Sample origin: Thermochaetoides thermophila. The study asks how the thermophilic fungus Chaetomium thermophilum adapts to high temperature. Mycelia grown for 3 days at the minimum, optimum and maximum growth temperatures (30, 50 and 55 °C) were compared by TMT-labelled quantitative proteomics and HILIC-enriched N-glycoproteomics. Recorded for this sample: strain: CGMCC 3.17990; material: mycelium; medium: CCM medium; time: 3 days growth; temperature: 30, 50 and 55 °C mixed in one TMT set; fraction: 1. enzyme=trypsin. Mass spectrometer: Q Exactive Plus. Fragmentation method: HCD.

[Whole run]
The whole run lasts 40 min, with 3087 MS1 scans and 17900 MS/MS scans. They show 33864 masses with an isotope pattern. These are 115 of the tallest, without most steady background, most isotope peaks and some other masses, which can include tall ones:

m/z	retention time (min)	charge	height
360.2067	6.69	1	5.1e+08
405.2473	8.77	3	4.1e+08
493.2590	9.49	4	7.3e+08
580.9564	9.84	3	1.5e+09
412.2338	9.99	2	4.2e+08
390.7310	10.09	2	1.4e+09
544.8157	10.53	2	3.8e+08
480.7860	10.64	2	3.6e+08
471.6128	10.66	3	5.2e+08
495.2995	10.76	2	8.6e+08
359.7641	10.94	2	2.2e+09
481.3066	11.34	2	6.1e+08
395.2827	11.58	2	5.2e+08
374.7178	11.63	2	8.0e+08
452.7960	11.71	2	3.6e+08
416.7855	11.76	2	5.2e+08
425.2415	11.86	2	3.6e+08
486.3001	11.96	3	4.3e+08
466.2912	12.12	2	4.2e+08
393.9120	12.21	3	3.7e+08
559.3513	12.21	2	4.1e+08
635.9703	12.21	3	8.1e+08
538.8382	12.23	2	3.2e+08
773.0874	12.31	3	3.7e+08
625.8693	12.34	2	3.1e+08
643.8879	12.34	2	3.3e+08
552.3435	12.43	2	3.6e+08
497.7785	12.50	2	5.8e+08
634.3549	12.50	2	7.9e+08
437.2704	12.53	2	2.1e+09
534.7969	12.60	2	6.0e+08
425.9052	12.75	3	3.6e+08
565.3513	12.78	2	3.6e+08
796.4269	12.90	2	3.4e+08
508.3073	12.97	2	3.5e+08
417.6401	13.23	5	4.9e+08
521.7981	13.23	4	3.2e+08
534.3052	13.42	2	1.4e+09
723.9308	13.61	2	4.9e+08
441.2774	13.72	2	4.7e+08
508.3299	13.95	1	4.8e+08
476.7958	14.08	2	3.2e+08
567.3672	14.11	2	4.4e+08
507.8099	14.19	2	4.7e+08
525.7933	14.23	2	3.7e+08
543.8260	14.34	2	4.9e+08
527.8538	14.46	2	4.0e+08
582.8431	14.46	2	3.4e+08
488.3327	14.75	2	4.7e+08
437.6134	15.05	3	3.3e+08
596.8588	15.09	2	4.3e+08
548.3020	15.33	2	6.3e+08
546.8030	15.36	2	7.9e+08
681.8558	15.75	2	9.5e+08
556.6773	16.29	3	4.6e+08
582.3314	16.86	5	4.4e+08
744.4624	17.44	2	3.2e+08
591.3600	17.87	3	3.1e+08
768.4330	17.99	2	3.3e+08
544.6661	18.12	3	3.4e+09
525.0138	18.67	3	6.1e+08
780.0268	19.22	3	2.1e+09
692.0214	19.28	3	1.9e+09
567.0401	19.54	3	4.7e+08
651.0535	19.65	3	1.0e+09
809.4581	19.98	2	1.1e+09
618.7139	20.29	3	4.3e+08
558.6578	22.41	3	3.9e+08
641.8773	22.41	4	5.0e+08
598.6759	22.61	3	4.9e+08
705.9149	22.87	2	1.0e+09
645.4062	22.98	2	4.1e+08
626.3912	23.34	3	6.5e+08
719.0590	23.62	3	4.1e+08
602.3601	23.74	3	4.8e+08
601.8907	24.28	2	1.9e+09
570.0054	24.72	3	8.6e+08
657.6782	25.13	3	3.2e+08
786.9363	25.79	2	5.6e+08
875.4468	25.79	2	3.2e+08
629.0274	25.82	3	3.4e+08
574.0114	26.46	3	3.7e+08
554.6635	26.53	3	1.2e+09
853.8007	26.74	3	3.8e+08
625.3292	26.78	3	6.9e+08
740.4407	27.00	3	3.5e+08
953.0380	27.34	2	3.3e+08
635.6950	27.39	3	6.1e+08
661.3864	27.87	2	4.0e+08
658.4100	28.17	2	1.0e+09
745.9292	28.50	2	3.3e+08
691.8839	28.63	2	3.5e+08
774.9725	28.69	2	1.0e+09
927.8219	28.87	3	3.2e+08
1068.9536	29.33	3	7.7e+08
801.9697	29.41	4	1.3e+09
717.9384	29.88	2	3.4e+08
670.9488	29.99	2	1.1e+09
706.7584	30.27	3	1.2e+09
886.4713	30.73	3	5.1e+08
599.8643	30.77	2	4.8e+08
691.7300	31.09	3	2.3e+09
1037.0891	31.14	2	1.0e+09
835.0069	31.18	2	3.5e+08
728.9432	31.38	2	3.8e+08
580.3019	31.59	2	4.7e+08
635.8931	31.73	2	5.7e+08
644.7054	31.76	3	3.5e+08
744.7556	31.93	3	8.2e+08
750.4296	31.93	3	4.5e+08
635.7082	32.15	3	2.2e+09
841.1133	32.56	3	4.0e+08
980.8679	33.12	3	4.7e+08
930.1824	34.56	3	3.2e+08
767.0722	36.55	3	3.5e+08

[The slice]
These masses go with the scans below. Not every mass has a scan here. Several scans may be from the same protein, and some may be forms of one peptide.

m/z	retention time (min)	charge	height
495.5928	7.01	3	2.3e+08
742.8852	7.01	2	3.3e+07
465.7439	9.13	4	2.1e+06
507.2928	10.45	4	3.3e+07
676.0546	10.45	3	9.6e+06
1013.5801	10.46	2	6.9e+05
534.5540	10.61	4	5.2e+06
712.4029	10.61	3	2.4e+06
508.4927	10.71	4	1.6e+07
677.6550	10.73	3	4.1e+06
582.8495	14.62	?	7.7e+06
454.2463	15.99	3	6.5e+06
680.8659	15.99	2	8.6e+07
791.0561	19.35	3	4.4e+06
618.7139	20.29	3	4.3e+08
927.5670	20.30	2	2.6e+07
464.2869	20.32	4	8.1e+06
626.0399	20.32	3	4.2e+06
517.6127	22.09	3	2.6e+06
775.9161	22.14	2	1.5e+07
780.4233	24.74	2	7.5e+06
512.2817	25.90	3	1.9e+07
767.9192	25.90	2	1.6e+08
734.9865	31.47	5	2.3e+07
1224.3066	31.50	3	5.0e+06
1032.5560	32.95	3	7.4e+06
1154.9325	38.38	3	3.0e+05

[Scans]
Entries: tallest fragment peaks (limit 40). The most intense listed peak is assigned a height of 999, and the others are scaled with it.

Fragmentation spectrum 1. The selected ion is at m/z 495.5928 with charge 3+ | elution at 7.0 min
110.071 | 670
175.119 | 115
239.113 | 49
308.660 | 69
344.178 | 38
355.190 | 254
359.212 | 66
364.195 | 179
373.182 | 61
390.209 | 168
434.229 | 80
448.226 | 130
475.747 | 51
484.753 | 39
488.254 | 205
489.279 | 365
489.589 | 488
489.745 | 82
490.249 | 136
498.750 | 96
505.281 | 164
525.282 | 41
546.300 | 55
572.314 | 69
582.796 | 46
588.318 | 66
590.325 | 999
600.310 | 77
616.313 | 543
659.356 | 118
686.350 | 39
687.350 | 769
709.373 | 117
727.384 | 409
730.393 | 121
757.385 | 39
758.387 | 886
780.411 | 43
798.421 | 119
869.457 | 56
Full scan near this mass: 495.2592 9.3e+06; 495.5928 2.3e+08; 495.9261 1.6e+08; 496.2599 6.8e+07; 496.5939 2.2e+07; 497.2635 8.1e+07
Possible sequences:
  [TMT6plex]-EEQAAHTVSQR (confident)
Labelled peaks: {"590.33": "y5", "758.39": "b5", "687.35": "b4", "110.07": "imm(H)", "616.31": "b3", "489.59": "precursor-H2O(3+)", "727.38": "y6", "489.28": "y4", "355.19": "y6-H2O(2+)", "488.25": "b2", "364.20": "y6(2+)", "390.21": "y3", "448.23": "b6(2+)", "730.39": "a5", "798.42": "y7", "659.36": "a4", "709.37": "y6-H2O", "175.12": "y1", "498.75": "b7(2+)", "489.75": "b7-H2O(2+)", "572.31": "y5-H2O", "359.21": "b1", "588.32": "a3", "373.18": "y3-NH3", "869.46": "y8", "239.11": "int. HT", "582.80": "b9-H2O(2+)", "780.41": "y7-H2O"}

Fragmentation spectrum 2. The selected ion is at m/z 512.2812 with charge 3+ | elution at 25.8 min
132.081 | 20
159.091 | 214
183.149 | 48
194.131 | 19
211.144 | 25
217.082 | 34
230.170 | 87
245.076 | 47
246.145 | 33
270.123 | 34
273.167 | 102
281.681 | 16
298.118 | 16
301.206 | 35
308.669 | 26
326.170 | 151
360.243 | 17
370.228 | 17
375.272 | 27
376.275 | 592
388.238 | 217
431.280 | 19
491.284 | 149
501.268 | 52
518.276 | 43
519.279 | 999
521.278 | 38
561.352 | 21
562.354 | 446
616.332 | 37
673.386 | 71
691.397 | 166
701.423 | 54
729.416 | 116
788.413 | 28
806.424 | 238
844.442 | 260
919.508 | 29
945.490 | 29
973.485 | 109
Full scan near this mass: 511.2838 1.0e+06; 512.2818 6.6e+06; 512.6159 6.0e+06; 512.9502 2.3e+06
Possible sequences:
  [TMT6plex]-ASMPLDEWK[TMT6plex] (confident)
Labelled peaks: {"519.28": "b3", "376.28": "y1", "562.35": "y2", "844.44": "b6", "806.42": "y4", "388.24": "b2", "159.09": "imm(W)", "691.40": "y3", "326.17": "int. PLD", "491.28": "a3", "729.42": "b5", "973.49": "b7", "273.17": "y2-NH3(2+)", "230.17": "intact tag", "673.39": "y3-H2O", "701.42": "a5", "501.27": "b3-H2O", "183.15": "int. PL-CO", "245.08": "int. DE", "616.33": "b4", "301.21": "b1", "217.08": "int. DE-CO", "945.49": "a7", "919.51": "y5", "788.41": "y4-H2O", "211.14": "int. PL", "370.23": "b2-H2O", "360.24": "a2", "281.68": "y2(2+)"}

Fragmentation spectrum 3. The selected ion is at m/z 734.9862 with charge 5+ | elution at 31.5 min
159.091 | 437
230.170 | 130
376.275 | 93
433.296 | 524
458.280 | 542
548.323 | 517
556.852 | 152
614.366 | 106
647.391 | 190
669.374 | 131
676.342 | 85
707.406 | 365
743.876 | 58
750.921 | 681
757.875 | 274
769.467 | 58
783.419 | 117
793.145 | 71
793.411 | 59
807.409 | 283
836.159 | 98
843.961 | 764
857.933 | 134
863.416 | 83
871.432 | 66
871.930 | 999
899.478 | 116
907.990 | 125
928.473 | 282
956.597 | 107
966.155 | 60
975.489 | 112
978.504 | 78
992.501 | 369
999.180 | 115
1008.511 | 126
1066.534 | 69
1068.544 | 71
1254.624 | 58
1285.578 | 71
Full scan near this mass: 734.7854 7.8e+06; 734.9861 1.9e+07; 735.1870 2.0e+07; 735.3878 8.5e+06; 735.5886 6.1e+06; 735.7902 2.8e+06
Possible sequences:
  [TMT6plex]-LDPNNPADREYVELQWSWDRPLVVDGK[TMT6plex] isolated at M+1 (confident)
Labelled peaks: {"871.93": "b13(2+)", "843.96": "y12(2+)", "750.92": "y11(2+)", "458.28": "b2", "433.30": "y2", "548.32": "y3", "159.09": "imm(W)", "992.50": "b15(2+)", "707.41": "y10(2+)", "807.41": "b12(2+)", "928.47": "b14(2+)", "757.88": "b11(2+)", "647.39": "y4", "556.85": "y8(2+)", "669.37": "b4", "230.17": "intact tag", "1008.51": "b23(3+)", "907.99": "y13(2+)", "783.42": "b5", "899.48": "y13-NH3(2+)", "975.49": "b22(3+)", "956.60": "y7", "614.37": "y9(2+)", "376.28": "y1", "676.34": "b10(2+)", "863.42": "b13-NH3(2+)", "1066.53": "b8"}

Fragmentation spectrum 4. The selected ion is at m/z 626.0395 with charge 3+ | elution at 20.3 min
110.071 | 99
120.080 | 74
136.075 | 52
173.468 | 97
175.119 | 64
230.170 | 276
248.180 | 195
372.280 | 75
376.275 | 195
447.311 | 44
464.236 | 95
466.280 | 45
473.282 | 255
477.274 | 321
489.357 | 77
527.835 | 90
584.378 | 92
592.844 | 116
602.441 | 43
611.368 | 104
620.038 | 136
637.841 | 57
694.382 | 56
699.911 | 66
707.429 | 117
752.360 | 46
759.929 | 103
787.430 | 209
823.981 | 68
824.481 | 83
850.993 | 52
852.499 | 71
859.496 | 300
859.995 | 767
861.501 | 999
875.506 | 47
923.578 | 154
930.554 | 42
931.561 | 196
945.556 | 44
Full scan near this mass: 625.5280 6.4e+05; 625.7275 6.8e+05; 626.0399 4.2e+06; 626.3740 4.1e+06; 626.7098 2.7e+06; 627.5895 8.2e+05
Possible sequences: no peptide assigned

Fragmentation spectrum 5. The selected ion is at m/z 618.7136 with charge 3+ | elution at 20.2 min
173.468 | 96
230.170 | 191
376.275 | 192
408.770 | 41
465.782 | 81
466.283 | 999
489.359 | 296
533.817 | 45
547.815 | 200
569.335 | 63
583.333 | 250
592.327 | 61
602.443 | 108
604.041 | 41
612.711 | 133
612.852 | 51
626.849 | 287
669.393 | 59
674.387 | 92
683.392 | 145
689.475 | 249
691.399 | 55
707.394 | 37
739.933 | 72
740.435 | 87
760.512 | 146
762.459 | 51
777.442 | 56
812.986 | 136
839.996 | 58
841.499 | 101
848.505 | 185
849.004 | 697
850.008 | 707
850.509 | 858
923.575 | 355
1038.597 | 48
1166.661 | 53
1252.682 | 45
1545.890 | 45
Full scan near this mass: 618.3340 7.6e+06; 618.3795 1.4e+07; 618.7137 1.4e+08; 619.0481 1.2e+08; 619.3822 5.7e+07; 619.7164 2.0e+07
Possible sequences:
  [TMT6plex]-TK[TMT6plex]QDYASILK[TMT6plex] (confident)
Labelled peaks: {"466.28": "b4(2+)", "923.58": "y6", "489.36": "y2", "626.85": "b7(2+)", "583.33": "b6(2+)", "689.48": "y4", "547.82": "b5(2+)", "376.28": "y1", "230.17": "intact tag", "760.51": "y5", "683.39": "b8(2+)", "612.71": "precursor-H2O(3+)", "602.44": "y3", "674.39": "b8-H2O(2+)", "740.44": "b9(2+) isotope", "739.93": "b9(2+)", "1166.66": "y8", "762.46": "y9(2+)", "1038.60": "y7", "1252.68": "b7", "408.77": "b3(2+)"}

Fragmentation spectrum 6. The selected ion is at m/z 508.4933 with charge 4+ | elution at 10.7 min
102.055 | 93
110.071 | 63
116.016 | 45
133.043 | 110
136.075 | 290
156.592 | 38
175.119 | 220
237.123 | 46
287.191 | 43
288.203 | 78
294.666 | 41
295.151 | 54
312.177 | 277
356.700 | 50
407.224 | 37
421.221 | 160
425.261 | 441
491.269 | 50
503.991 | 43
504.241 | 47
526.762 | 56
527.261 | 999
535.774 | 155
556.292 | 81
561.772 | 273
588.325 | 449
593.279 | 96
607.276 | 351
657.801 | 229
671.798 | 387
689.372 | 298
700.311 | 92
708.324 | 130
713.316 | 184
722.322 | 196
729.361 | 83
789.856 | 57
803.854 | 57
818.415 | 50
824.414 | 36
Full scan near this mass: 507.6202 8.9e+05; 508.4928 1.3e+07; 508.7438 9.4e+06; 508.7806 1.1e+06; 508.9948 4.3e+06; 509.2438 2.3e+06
Possible sequences:
  [TMT6plex]-GPGDREPDC[Carbamidomethyl]ETYLHR (confident)
Labelled peaks: {"527.26": "b8(2+)", "588.33": "y4", "425.26": "y3", "671.80": "b10(2+)", "607.28": "b9(2+)", "689.37": "y5", "136.08": "imm(Y)", "312.18": "y2", "175.12": "y1", "722.32": "b11(2+)", "713.32": "b11-H2O(2+)", "421.22": "b6(2+)", "133.04": "imm(C(cam))", "102.06": "imm(E)", "556.29": "b4", "110.07": "imm(H)", "803.85": "b12(2+)", "295.15": "y2-NH3", "818.42": "y6", "356.70": "b5(2+)", "504.24": "precursor-NH3(4+)", "287.19": "b1", "503.99": "precursor-H2O(4+)", "294.67": "y4(2+)", "156.59": "y2(2+)", "824.41": "b6-NH3"}

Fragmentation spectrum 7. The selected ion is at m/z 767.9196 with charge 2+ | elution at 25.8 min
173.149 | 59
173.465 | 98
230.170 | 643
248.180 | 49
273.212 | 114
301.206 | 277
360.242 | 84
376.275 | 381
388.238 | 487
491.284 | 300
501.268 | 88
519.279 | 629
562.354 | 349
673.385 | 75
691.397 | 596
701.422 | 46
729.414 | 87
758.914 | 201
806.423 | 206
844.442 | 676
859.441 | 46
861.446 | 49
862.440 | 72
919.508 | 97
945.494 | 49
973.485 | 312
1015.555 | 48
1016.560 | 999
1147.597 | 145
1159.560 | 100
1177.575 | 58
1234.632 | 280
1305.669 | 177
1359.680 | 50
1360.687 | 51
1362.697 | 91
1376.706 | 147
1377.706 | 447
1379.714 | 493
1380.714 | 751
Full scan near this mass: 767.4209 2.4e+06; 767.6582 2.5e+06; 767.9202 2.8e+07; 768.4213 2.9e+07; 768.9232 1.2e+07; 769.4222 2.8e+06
Same neutral mass as scan 2, in a different charge state and at about the same time. The peaks in common include that scan's b5, b6, b7, y1, y2, y3, y4 and y5.
Possible sequences:
  [TMT6plex]-ASMPLDEWK[TMT6plex] (confident)
Labelled peaks: {"1016.56": "y6", "844.44": "b6", "230.17": "intact tag", "519.28": "b3", "691.40": "y3", "388.24": "b2", "376.28": "y1", "562.35": "y2", "973.49": "b7", "491.28": "a3", "1234.63": "y8", "301.21": "b1", "806.42": "y4", "758.91": "precursor-H2O(2+)", "1147.60": "y7", "273.21": "a1", "1159.56": "b8", "919.51": "y5", "501.27": "b3-H2O", "729.41": "b5", "360.24": "a2", "673.39": "y3-H2O", "945.49": "a7", "701.42": "a5"}

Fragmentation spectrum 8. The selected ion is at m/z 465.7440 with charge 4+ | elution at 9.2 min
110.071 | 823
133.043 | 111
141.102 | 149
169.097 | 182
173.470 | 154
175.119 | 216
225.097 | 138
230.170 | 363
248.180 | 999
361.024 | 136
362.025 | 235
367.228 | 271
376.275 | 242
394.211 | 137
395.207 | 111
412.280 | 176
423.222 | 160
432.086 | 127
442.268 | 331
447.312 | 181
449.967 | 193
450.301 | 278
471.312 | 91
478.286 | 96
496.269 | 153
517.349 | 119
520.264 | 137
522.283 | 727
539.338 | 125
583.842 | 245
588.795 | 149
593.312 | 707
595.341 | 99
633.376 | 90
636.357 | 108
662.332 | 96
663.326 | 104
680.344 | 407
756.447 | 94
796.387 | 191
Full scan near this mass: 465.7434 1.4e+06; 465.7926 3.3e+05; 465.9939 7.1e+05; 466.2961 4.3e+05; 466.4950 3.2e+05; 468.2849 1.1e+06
Possible sequences: unidentified

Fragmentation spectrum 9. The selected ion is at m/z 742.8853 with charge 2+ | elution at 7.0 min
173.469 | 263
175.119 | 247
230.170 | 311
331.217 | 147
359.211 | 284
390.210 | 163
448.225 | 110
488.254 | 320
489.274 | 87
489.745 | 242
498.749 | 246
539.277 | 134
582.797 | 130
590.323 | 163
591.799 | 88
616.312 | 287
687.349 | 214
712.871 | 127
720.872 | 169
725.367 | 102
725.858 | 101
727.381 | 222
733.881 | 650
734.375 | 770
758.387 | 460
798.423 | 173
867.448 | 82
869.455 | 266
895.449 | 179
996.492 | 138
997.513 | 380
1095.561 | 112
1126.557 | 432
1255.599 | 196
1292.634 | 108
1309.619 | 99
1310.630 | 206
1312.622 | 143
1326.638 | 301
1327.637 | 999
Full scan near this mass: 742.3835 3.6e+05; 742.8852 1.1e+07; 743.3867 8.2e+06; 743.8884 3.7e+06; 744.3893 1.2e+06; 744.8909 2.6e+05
The same neutral mass as scan 1, in a different charge state and at about the same time. Shared peaks include scan 1's b7(2+), y1, y3, y4, y5, y6, y7 and y8.
Possible sequences:
  [TMT6plex]-EEQAAHTVSQR (confident)
Labelled peaks: {"734.38": "precursor-NH3(2+)", "733.88": "precursor-H2O(2+)", "758.39": "b5", "1126.56": "y10", "997.51": "y9", "488.25": "b2", "230.17": "intact tag", "616.31": "b3", "359.21": "b1", "869.46": "y8", "175.12": "y1", "498.75": "b7(2+)", "489.75": "b7-H2O(2+)", "727.38": "y6", "687.35": "b4", "895.45": "b6", "798.42": "y7", "590.32": "y5", "390.21": "y3", "331.22": "a1", "996.49": "b7", "539.28": "b8-H2O(2+)", "582.80": "b9-H2O(2+)", "1095.56": "b8", "448.23": "b6(2+)", "1292.63": "b10-H2O", "591.80": "b9(2+)", "489.27": "y4", "867.45": "a6"}

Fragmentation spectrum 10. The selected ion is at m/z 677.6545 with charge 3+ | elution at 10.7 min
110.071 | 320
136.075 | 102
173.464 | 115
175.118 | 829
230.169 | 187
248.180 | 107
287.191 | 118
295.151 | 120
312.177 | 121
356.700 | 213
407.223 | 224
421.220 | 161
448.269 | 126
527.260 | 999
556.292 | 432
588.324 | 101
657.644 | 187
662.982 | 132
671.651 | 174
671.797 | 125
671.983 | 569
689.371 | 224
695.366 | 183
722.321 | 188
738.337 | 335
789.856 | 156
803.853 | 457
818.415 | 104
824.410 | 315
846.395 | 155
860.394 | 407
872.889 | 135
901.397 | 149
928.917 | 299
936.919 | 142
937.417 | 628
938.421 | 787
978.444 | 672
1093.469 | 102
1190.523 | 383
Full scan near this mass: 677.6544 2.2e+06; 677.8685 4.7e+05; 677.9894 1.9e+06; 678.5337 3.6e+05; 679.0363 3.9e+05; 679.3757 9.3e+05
Same neutral mass as scan 6, in a different charge state and at about the same time. Recurring here: scan 6's b10(2+), b11(2+), b12(2+), y1, y2, y4, y5 and y6.
Possible sequences:
  [TMT6plex]-GPGDREPDC[Carbamidomethyl]ETYLHR (confident)
Labelled peaks: {"527.26": "b8(2+)", "175.12": "y1", "978.44": "y7", "671.98": "precursor-NH3(3+)", "803.85": "b12(2+)", "556.29": "b4", "860.39": "b13(2+)", "1190.52": "y9", "738.34": "y11(2+)", "110.07": "imm(H)", "824.41": "b6-NH3", "928.92": "b14(2+)", "689.37": "y5", "356.70": "b5(2+)", "722.32": "b11(2+)", "230.17": "intact tag", "695.37": "b5-NH3", "671.65": "precursor-H2O(3+)", "421.22": "b6(2+)", "872.89": "y14(2+)", "671.80": "b10(2+)", "312.18": "y2", "295.15": "y2-NH3", "287.19": "b1", "818.42": "y6", "136.08": "imm(Y)", "1093.47": "y8", "588.32": "y4"}

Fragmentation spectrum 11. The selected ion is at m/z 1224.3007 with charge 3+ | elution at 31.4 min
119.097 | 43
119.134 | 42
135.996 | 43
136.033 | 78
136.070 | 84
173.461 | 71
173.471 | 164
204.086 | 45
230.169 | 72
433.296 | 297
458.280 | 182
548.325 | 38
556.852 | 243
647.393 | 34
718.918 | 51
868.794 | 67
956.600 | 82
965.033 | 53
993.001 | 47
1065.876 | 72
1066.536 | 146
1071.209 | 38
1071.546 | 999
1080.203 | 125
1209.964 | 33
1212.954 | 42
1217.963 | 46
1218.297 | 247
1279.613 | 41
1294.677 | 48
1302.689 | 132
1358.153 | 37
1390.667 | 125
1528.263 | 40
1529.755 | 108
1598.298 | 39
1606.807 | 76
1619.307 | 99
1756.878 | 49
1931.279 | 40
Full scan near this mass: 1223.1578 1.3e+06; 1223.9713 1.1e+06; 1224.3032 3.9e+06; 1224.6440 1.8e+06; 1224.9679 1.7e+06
Possible sequences:
  [TMT6plex]-LDPNNPADREYVELQWSWDRPLVVDGK[TMT6plex] isolated at M+1 (fairly confident)
Labelled peaks: {"1071.55": "y25(3+)", "433.30": "y2", "1218.30": "precursor-NH3(3+)", "556.85": "y8(2+)", "458.28": "b2", "1066.54": "b8", "1302.69": "y19(2+)", "1619.31": "b25(2+)", "956.60": "y7", "1606.81": "y25(2+)", "230.17": "intact tag", "1217.96": "precursor-H2O(3+)", "1279.61": "b19(2+)", "1598.30": "y25-NH3(2+)", "548.33": "y3", "647.39": "y4"}

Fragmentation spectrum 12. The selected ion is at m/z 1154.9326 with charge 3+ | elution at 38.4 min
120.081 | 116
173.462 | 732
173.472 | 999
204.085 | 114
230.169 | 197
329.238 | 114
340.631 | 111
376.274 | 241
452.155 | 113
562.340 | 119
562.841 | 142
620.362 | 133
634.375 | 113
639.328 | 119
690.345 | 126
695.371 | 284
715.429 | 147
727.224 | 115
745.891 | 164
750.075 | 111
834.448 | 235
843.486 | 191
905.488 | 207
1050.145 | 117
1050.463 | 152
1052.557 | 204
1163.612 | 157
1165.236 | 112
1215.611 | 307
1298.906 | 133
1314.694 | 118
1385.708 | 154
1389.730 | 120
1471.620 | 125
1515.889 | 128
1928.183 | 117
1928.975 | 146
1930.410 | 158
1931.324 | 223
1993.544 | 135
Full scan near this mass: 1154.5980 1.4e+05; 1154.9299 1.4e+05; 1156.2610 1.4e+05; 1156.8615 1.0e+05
Possible sequences:
  [TMT6plex]-VPAFAGADGFNLTEC[Carbamidomethyl]IAIAVYFASQNEK[TMT6plex] isolated at M+1 (fairly confident)
Labelled peaks: {"1215.61": "y8", "376.27": "y1", "834.45": "y5", "905.49": "y6", "1052.56": "y7", "230.17": "intact tag", "843.49": "b7", "1385.71": "y10", "715.43": "b5", "1389.73": "b12", "1314.69": "y9", "120.08": "imm(F)", "329.24": "b1"}

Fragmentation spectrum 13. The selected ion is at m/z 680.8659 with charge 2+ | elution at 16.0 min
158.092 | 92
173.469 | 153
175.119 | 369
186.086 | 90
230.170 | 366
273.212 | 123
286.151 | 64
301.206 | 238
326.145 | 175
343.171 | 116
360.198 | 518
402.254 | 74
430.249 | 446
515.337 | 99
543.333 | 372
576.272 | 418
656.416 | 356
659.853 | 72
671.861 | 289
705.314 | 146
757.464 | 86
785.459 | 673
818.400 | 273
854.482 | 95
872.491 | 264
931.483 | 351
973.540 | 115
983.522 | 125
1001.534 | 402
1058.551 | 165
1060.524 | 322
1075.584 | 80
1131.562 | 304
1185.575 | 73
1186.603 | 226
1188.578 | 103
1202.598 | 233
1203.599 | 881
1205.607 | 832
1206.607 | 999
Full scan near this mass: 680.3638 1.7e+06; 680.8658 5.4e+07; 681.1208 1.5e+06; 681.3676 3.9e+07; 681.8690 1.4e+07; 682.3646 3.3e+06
Possible sequences:
  [TMT6plex]-AEILESEGQR (confident)
Labelled peaks: {"785.46": "b5", "360.20": "y3", "430.25": "b2", "576.27": "y5", "1001.53": "b7", "543.33": "b3", "175.12": "y1", "230.17": "intact tag", "656.42": "b4", "931.48": "y8", "1060.52": "y9", "671.86": "precursor-H2O(2+)", "818.40": "y7", "872.49": "b6", "301.21": "b1", "1186.60": "b9", "1058.55": "b8", "705.31": "y6", "983.52": "b7-H2O", "273.21": "a1", "343.17": "y3-NH3", "973.54": "a7", "515.34": "a3", "854.48": "b6-H2O", "158.09": "y1-NH3", "186.09": "int. GQ", "757.46": "a5", "402.25": "a2", "286.15": "y2-NH3"}

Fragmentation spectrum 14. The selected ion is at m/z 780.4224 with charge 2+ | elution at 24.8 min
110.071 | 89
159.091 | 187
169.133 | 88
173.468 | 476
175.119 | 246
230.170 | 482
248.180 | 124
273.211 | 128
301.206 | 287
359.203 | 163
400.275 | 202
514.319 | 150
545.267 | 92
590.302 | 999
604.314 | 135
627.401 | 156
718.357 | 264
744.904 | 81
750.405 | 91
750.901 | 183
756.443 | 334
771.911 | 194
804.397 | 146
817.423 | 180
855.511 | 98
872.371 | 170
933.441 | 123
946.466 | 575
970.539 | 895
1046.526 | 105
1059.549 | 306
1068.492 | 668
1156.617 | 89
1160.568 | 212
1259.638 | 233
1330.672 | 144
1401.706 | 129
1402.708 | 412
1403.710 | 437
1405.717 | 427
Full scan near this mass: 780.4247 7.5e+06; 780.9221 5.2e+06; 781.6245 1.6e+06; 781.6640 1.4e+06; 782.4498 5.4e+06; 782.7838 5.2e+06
Possible sequences:
  [TMT6plex]-AVNLEVDWQTR (confident)
Labelled peaks: {"590.30": "y4", "970.54": "b7", "230.17": "intact tag", "756.44": "b5", "301.21": "b1", "175.12": "y1", "1259.64": "y10", "1160.57": "y9", "400.28": "b2", "771.91": "precursor-NH3(2+)", "159.09": "imm(W)", "627.40": "b4", "514.32": "b3", "804.40": "y6", "273.21": "a1", "933.44": "y7", "1046.53": "y8", "855.51": "b6", "1156.62": "b8"}

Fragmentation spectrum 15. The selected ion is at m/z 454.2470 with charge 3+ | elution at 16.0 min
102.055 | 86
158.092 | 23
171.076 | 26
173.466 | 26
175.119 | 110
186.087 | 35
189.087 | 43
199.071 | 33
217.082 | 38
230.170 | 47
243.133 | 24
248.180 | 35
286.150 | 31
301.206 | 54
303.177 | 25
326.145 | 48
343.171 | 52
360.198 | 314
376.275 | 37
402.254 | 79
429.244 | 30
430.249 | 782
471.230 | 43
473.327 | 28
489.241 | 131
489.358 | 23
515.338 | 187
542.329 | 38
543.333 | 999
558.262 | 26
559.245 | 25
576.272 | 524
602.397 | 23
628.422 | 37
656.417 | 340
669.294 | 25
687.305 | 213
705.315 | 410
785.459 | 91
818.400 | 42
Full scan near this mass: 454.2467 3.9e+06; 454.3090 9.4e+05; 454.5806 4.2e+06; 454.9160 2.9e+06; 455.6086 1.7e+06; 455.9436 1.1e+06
Same neutral mass as scan 13, at another charge and at about the same time. Recurring here: that scan's b3, b4, b5, y1, y3, y5, y6 and y7.
Possible sequences:
  [TMT6plex]-AEILESEGQR (confident)
Labelled peaks: {"543.33": "b3", "430.25": "b2", "576.27": "y5", "705.32": "y6", "656.42": "b4", "360.20": "y3", "687.31": "y6-H2O", "515.34": "a3", "489.24": "y4", "175.12": "y1", "785.46": "b5", "102.06": "imm(E)", "402.25": "a2", "301.21": "b1", "343.17": "y3-NH3", "230.17": "intact tag", "189.09": "int. ES-CO", "471.23": "y4-H2O", "818.40": "y7", "217.08": "int. ES", "628.42": "a4", "186.09": "int. GQ", "199.07": "int. ES-H2O", "286.15": "y2-NH3", "558.26": "y5-H2O", "303.18": "y2", "559.25": "y5-NH3", "243.13": "int. EI", "158.09": "y1-NH3"}

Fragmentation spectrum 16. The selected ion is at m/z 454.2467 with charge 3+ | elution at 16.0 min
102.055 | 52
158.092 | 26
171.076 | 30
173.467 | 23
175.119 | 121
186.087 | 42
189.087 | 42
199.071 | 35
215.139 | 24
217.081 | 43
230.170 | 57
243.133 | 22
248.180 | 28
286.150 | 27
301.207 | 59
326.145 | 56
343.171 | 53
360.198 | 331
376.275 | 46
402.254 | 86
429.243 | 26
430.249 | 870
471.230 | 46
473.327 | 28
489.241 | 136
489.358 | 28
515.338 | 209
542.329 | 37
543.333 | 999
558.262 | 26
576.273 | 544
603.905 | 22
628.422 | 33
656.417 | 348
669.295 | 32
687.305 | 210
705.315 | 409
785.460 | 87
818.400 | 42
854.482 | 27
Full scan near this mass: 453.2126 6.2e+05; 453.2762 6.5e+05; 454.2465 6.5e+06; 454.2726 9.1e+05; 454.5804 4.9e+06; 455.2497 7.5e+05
Same precursor as scan 15 and at about the same time. Recurring here: scan 15's b4, b5, y1, y3, y4, y5, y6 and y7.
Possible sequences:
  [TMT6plex]-AEILESEGQR (confident)
Labelled peaks: {"543.33": "b3", "430.25": "b2", "576.27": "y5", "705.32": "y6", "656.42": "b4", "360.20": "y3", "687.31": "y6-H2O", "515.34": "a3", "489.24": "y4", "175.12": "y1", "785.46": "b5", "402.25": "a2", "301.21": "b1", "230.17": "intact tag", "343.17": "y3-NH3", "102.06": "imm(E)", "471.23": "y4-H2O", "217.08": "int. ES", "186.09": "int. GQ", "818.40": "y7", "189.09": "int. ES-CO", "199.07": "int. ES-H2O", "628.42": "a4", "286.15": "y2-NH3", "854.48": "b6-H2O", "158.09": "y1-NH3", "558.26": "y5-H2O", "215.14": "int. EI-CO", "243.13": "int. EI"}

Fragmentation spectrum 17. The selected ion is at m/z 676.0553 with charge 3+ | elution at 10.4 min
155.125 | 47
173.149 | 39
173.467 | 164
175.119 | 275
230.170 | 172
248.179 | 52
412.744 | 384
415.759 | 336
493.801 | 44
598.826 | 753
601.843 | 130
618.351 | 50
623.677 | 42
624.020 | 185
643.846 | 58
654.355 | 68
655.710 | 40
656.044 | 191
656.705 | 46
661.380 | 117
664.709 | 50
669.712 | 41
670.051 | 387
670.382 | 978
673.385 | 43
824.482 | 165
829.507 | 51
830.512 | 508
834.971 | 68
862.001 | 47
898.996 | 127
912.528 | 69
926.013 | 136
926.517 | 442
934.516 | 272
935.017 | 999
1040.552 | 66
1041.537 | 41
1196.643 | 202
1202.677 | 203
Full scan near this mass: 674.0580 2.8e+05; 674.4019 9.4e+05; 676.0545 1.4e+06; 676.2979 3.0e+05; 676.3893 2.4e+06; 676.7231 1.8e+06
Possible sequences:
  [TMT6plex]-QK[TMT6plex]DGVTDK[TMT6plex]YER (confident)
Labelled peaks: {"670.38": "precursor-NH3(3+)", "598.83": "y8(2+)", "830.51": "b3", "926.52": "b10(2+)", "670.05": "precursor-H2O(3+)", "412.74": "y4(2+)", "415.76": "b3(2+)", "175.12": "y1", "1202.68": "b7", "1196.64": "y8", "230.17": "intact tag", "824.48": "y4", "601.84": "b7(2+)", "834.97": "y10(2+)", "1040.55": "y6", "862.00": "b9(2+)", "493.80": "b5(2+)"}

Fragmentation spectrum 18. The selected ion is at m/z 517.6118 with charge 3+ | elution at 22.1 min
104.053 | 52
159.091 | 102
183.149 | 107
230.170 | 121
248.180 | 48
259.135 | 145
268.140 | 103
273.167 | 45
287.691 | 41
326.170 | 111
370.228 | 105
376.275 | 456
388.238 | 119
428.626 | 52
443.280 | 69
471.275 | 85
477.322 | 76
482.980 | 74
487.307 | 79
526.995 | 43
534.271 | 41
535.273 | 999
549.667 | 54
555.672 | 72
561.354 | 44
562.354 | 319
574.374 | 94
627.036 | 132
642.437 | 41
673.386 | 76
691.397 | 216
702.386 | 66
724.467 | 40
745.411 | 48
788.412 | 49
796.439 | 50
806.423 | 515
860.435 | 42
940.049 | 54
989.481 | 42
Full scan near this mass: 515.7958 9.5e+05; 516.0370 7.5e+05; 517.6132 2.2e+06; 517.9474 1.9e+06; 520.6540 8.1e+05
Compared with scan 7, this peptide measures about 15.99 Da heavier. The peaks in common include scan 7's b2, y1, y2, y3 and y4. Moved by the same mass: scan 7's b3 to 535.27, b5 to 745.41, b6 to 860.44, b7 to 989.48.
Possible sequences:
  [TMT6plex]-ASM[Oxidation]PLDEWK[TMT6plex] (confident)
Labelled peaks: {"535.27": "b3", "806.42": "y4", "376.28": "y1", "562.35": "y2", "691.40": "y3", "230.17": "intact tag", "388.24": "b2", "326.17": "int. PLD", "370.23": "b2-H2O", "159.09": "imm(W)", "471.28": "b3-CH4SO", "673.39": "y3-H2O", "104.05": "imm(M)", "796.44": "b6-CH4SO", "788.41": "y4-H2O", "745.41": "b5", "273.17": "y2-NH3(2+)", "860.44": "b6", "989.48": "b7"}

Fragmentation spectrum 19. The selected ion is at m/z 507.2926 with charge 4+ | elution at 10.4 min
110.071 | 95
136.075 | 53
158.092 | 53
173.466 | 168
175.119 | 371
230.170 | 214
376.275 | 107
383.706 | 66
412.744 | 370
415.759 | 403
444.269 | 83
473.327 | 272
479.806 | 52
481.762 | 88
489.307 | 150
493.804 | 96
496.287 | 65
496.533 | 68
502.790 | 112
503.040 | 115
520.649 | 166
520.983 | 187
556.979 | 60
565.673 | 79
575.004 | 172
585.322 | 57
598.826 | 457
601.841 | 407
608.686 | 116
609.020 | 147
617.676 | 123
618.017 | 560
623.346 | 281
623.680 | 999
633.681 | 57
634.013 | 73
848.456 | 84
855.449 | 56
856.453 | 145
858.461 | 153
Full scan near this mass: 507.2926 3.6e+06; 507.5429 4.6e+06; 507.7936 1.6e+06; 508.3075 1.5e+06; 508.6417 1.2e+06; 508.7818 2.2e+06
Same neutral mass as scan 17, at another charge and at about the same time. Shared peaks include that scan's b3(2+), b5(2+), b7(2+), y1, y4(2+) and y8(2+).
Possible sequences:
  [TMT6plex]-QK[TMT6plex]DGVTDK[TMT6plex]YER (confident)
Labelled peaks: {"618.02": "b10(3+)", "598.83": "y8(2+)", "601.84": "b7(2+)", "415.76": "b3(2+)", "175.12": "y1", "412.74": "y4(2+)", "230.17": "intact tag", "520.98": "b8(3+) isotope", "575.00": "b9(3+)", "520.65": "b8(3+)", "503.04": "precursor-NH3(4+)", "502.79": "precursor-H2O(4+)", "493.80": "b5(2+)", "444.27": "b4(2+)", "556.98": "y10(3+)", "136.08": "imm(Y)", "158.09": "y1-NH3"}

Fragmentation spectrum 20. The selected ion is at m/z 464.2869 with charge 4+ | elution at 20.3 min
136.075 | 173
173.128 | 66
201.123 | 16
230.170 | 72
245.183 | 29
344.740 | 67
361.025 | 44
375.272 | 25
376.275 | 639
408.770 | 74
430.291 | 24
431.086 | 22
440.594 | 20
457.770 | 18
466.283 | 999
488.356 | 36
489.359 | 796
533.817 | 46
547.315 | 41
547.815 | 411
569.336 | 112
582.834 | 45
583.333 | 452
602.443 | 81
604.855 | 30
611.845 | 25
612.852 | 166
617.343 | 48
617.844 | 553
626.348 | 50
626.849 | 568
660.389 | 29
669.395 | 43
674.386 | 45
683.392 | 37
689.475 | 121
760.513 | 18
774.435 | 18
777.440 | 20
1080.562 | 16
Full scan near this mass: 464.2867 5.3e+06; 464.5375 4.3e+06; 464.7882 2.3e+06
Same neutral mass as scan 5, at another charge and at about the same time. The peaks in common include that scan's b6(2+), b7(2+), b8(2+), y1, y2, y3, y4 and y5.
Possible sequences:
  [TMT6plex]-TK[TMT6plex]QDYASILK[TMT6plex] (confident)
Labelled peaks: {"466.28": "b4(2+)", "489.36": "y2", "376.28": "y1", "626.85": "b7(2+)", "617.84": "b7-H2O(2+)", "583.33": "b6(2+)", "547.82": "b5(2+)", "136.08": "imm(Y)", "689.48": "y4", "602.44": "y3", "408.77": "b3(2+)", "230.17": "intact tag", "344.74": "b2(2+)", "173.13": "int. SI-CO", "674.39": "b8-H2O(2+)", "683.39": "b8(2+)", "245.18": "y2(2+)", "760.51": "y5", "457.77": "b4-NH3(2+)", "201.12": "int. SI"}

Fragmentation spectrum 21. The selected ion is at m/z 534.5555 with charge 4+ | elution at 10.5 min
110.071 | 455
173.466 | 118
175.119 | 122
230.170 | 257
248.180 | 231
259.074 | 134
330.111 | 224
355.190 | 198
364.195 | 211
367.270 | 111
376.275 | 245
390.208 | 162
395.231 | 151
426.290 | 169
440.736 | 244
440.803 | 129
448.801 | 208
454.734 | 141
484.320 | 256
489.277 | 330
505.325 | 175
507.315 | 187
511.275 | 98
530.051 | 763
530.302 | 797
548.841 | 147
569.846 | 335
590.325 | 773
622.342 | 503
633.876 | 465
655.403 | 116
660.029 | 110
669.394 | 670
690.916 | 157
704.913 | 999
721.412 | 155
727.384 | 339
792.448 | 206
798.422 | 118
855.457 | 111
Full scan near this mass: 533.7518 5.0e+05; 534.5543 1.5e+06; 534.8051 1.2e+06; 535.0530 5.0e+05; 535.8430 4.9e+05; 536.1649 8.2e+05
Relative to scan 1, this peptide measures about 650.44 Da heavier. Recurring here: that scan's y1, y3, y4, y5, y6, y6(2+) and y7.
Possible sequences:
  [TMT6plex]-PVPK[TMT6plex]EEQAAHTVSQR (confident)
Labelled peaks: {"704.91": "b9(2+)", "530.30": "precursor-NH3(4+)", "590.33": "y5", "530.05": "precursor-H2O(4+)", "669.39": "b8(2+)", "633.88": "b7(2+)", "110.07": "imm(H)", "727.38": "y6", "569.85": "b6(2+)", "489.28": "y4", "230.17": "intact tag", "364.20": "y6(2+)", "355.19": "y6-H2O(2+)", "505.33": "b5(2+)", "426.29": "b2", "390.21": "y3", "440.80": "b4(2+)", "175.12": "y1", "798.42": "y7", "855.46": "y13(2+)"}

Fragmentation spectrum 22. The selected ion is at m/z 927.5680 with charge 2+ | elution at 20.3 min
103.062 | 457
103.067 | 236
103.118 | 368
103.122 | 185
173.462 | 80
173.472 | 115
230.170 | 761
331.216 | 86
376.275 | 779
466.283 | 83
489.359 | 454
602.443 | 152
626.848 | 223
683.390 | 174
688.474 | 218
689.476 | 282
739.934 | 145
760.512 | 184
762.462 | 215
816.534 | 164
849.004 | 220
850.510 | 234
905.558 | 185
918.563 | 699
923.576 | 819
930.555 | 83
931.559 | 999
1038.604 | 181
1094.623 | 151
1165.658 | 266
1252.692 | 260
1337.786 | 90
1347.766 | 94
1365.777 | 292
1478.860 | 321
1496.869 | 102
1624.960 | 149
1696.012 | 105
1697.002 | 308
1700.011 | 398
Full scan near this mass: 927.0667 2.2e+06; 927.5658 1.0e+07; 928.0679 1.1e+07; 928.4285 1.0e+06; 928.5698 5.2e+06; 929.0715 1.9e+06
Same neutral mass as scan 5, at another charge and at about the same time. The peaks in common include that scan's y1, y2, y3, y4, y5, y6, y7 and y9(2+).
Possible sequences:
  [TMT6plex]-TK[TMT6plex]QDYASILK[TMT6plex] (confident)
Labelled peaks: {"931.56": "b4", "923.58": "y6", "376.28": "y1", "230.17": "intact tag", "918.56": "precursor-H2O(2+)", "489.36": "y2", "1478.86": "b9", "1365.78": "b8", "689.48": "y4", "1165.66": "b6", "1252.69": "b7", "626.85": "b7(2+)", "688.47": "b2", "762.46": "y9(2+)", "905.56": "y6-H2O", "760.51": "y5", "1038.60": "y7", "683.39": "b8(2+)", "816.53": "b3", "602.44": "y3", "1094.62": "b5", "739.93": "b9(2+)", "1347.77": "b8-H2O", "1337.79": "a8", "331.22": "b1"}

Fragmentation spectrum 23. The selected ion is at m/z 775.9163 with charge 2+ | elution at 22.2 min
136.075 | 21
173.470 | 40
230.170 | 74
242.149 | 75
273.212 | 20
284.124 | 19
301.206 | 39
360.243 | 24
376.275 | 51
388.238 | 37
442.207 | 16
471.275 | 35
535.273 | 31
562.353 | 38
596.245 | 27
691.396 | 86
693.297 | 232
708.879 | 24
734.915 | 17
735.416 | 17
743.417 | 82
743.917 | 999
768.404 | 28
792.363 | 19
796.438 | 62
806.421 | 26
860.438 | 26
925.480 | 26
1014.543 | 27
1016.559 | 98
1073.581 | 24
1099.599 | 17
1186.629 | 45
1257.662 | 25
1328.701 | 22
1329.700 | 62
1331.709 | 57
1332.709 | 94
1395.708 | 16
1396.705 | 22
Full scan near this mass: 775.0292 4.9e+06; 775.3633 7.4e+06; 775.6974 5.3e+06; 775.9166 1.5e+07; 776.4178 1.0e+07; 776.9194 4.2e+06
Same neutral mass as scan 18, at another charge and at about the same time. Recurring here: that scan's b2, b3, b6, y1, y2, y3 and y4.
Possible sequences:
  [TMT6plex]-ASM[Oxidation]PLDEWK[TMT6plex] (confident)
Labelled peaks: {"743.92": "precursor-CH4SO(2+)", "1016.56": "y6", "691.40": "y3", "230.17": "intact tag", "796.44": "b6-CH4SO", "376.28": "y1", "1186.63": "y8-CH4SO", "301.21": "b1", "562.35": "y2", "388.24": "b2", "471.28": "b3-CH4SO", "535.27": "b3", "860.44": "b6", "925.48": "b7-CH4SO", "806.42": "y4", "360.24": "a2", "273.21": "a1", "1099.60": "y7-CH4SO"}

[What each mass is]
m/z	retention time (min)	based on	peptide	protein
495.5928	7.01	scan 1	[TMT6plex]-EEQAAHTVSQR	Uncharacterized protein (G0RZE1)
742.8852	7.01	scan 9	[TMT6plex]-EEQAAHTVSQR	Uncharacterized protein (G0RZE1)
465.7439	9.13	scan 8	unknown	-
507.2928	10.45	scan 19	[TMT6plex]-QK[TMT6plex]DGVTDK[TMT6plex]YER	Prohibitin-like protein (G0SAB8)
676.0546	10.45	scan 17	[TMT6plex]-QK[TMT6plex]DGVTDK[TMT6plex]YER	Prohibitin-like protein (G0SAB8)
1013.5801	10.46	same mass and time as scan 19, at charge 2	[TMT6plex]-QK[TMT6plex]DGVTDK[TMT6plex]YER	Prohibitin-like protein (G0SAB8)
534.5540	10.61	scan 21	[TMT6plex]-PVPK[TMT6plex]EEQAAHTVSQR	Uncharacterized protein (G0RZE1)
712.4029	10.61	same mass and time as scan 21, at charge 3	[TMT6plex]-PVPK[TMT6plex]EEQAAHTVSQR	Uncharacterized protein (G0RZE1)
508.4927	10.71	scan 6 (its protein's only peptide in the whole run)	[TMT6plex]-GPGDREPDC[Carbamidomethyl]ETYLHR	RNA helicase (G0SDN5) (rests on one peptide)
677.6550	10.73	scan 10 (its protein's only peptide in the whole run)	[TMT6plex]-GPGDREPDC[Carbamidomethyl]ETYLHR	RNA helicase (G0SDN5) (rests on one peptide)
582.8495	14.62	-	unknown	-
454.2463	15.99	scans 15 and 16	[TMT6plex]-AEILESEGQR	Prohibitin-like protein (G0SAB8)
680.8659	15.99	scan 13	[TMT6plex]-AEILESEGQR	Prohibitin-like protein (G0SAB8)
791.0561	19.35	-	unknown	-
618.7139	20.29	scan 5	[TMT6plex]-TK[TMT6plex]QDYASILK[TMT6plex]	Elongation factor 1-gamma-like protein (G0SGX0)
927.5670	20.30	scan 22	[TMT6plex]-TK[TMT6plex]QDYASILK[TMT6plex]	Elongation factor 1-gamma-like protein (G0SGX0)
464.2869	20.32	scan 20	[TMT6plex]-TK[TMT6plex]QDYASILK[TMT6plex]	Elongation factor 1-gamma-like protein (G0SGX0)
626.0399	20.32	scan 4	unknown	-
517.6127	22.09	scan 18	[TMT6plex]-ASM[Oxidation]PLDEWK[TMT6plex]	Elongation factor 1-gamma-like protein (G0SGX0)
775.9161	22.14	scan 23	[TMT6plex]-ASM[Oxidation]PLDEWK[TMT6plex]	Elongation factor 1-gamma-like protein (G0SGX0)
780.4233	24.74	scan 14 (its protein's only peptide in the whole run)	[TMT6plex]-AVNLEVDWQTR	NONE-like protein (G0RZZ7) (rests on one peptide)
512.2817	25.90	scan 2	[TMT6plex]-ASMPLDEWK[TMT6plex]	Elongation factor 1-gamma-like protein (G0SGX0)
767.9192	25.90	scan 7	[TMT6plex]-ASMPLDEWK[TMT6plex]	Elongation factor 1-gamma-like protein (G0SGX0)
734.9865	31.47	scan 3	[TMT6plex]-LDPNNPADREYVELQWSWDRPLVVDGK[TMT6plex] isolated at M+1	Elongation factor 1-gamma-like protein (G0SGX0)
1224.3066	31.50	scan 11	[TMT6plex]-LDPNNPADREYVELQWSWDRPLVVDGK[TMT6plex] isolated at M+1	Elongation factor 1-gamma-like protein (G0SGX0)
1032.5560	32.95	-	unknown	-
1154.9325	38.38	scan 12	[TMT6plex]-VPAFAGADGFNLTEC[Carbamidomethyl]IAIAVYFASQNEK[TMT6plex] isolated at M+1	Elongation factor 1-gamma-like protein (G0SGX0)

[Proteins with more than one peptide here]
- Scans 1, 9 and 21: 2 peptides of Uncharacterized protein (CTHT_0002640, G0RZE1, Chaetomium thermophilum). These scans cover residues 19-33 of its 91 residues.
- Scans 2, 3, 5, 7, 11, 12, 18, 20, 22 and 23: 4 peptides of Elongation factor 1-gamma-like protein (CTHT_0067860, G0SGX0, Chaetomium thermophilum). These scans cover residues 52-79, 86-95, 263-271 and 376-402 of its 413 residues.
- Scans 13, 15, 16, 17 and 19: 2 peptides of Prohibitin-like protein (CTHT_0041710, G0SAB8, Chaetomium thermophilum). These scans cover residues 254-263 and 408-418 of its 421 residues.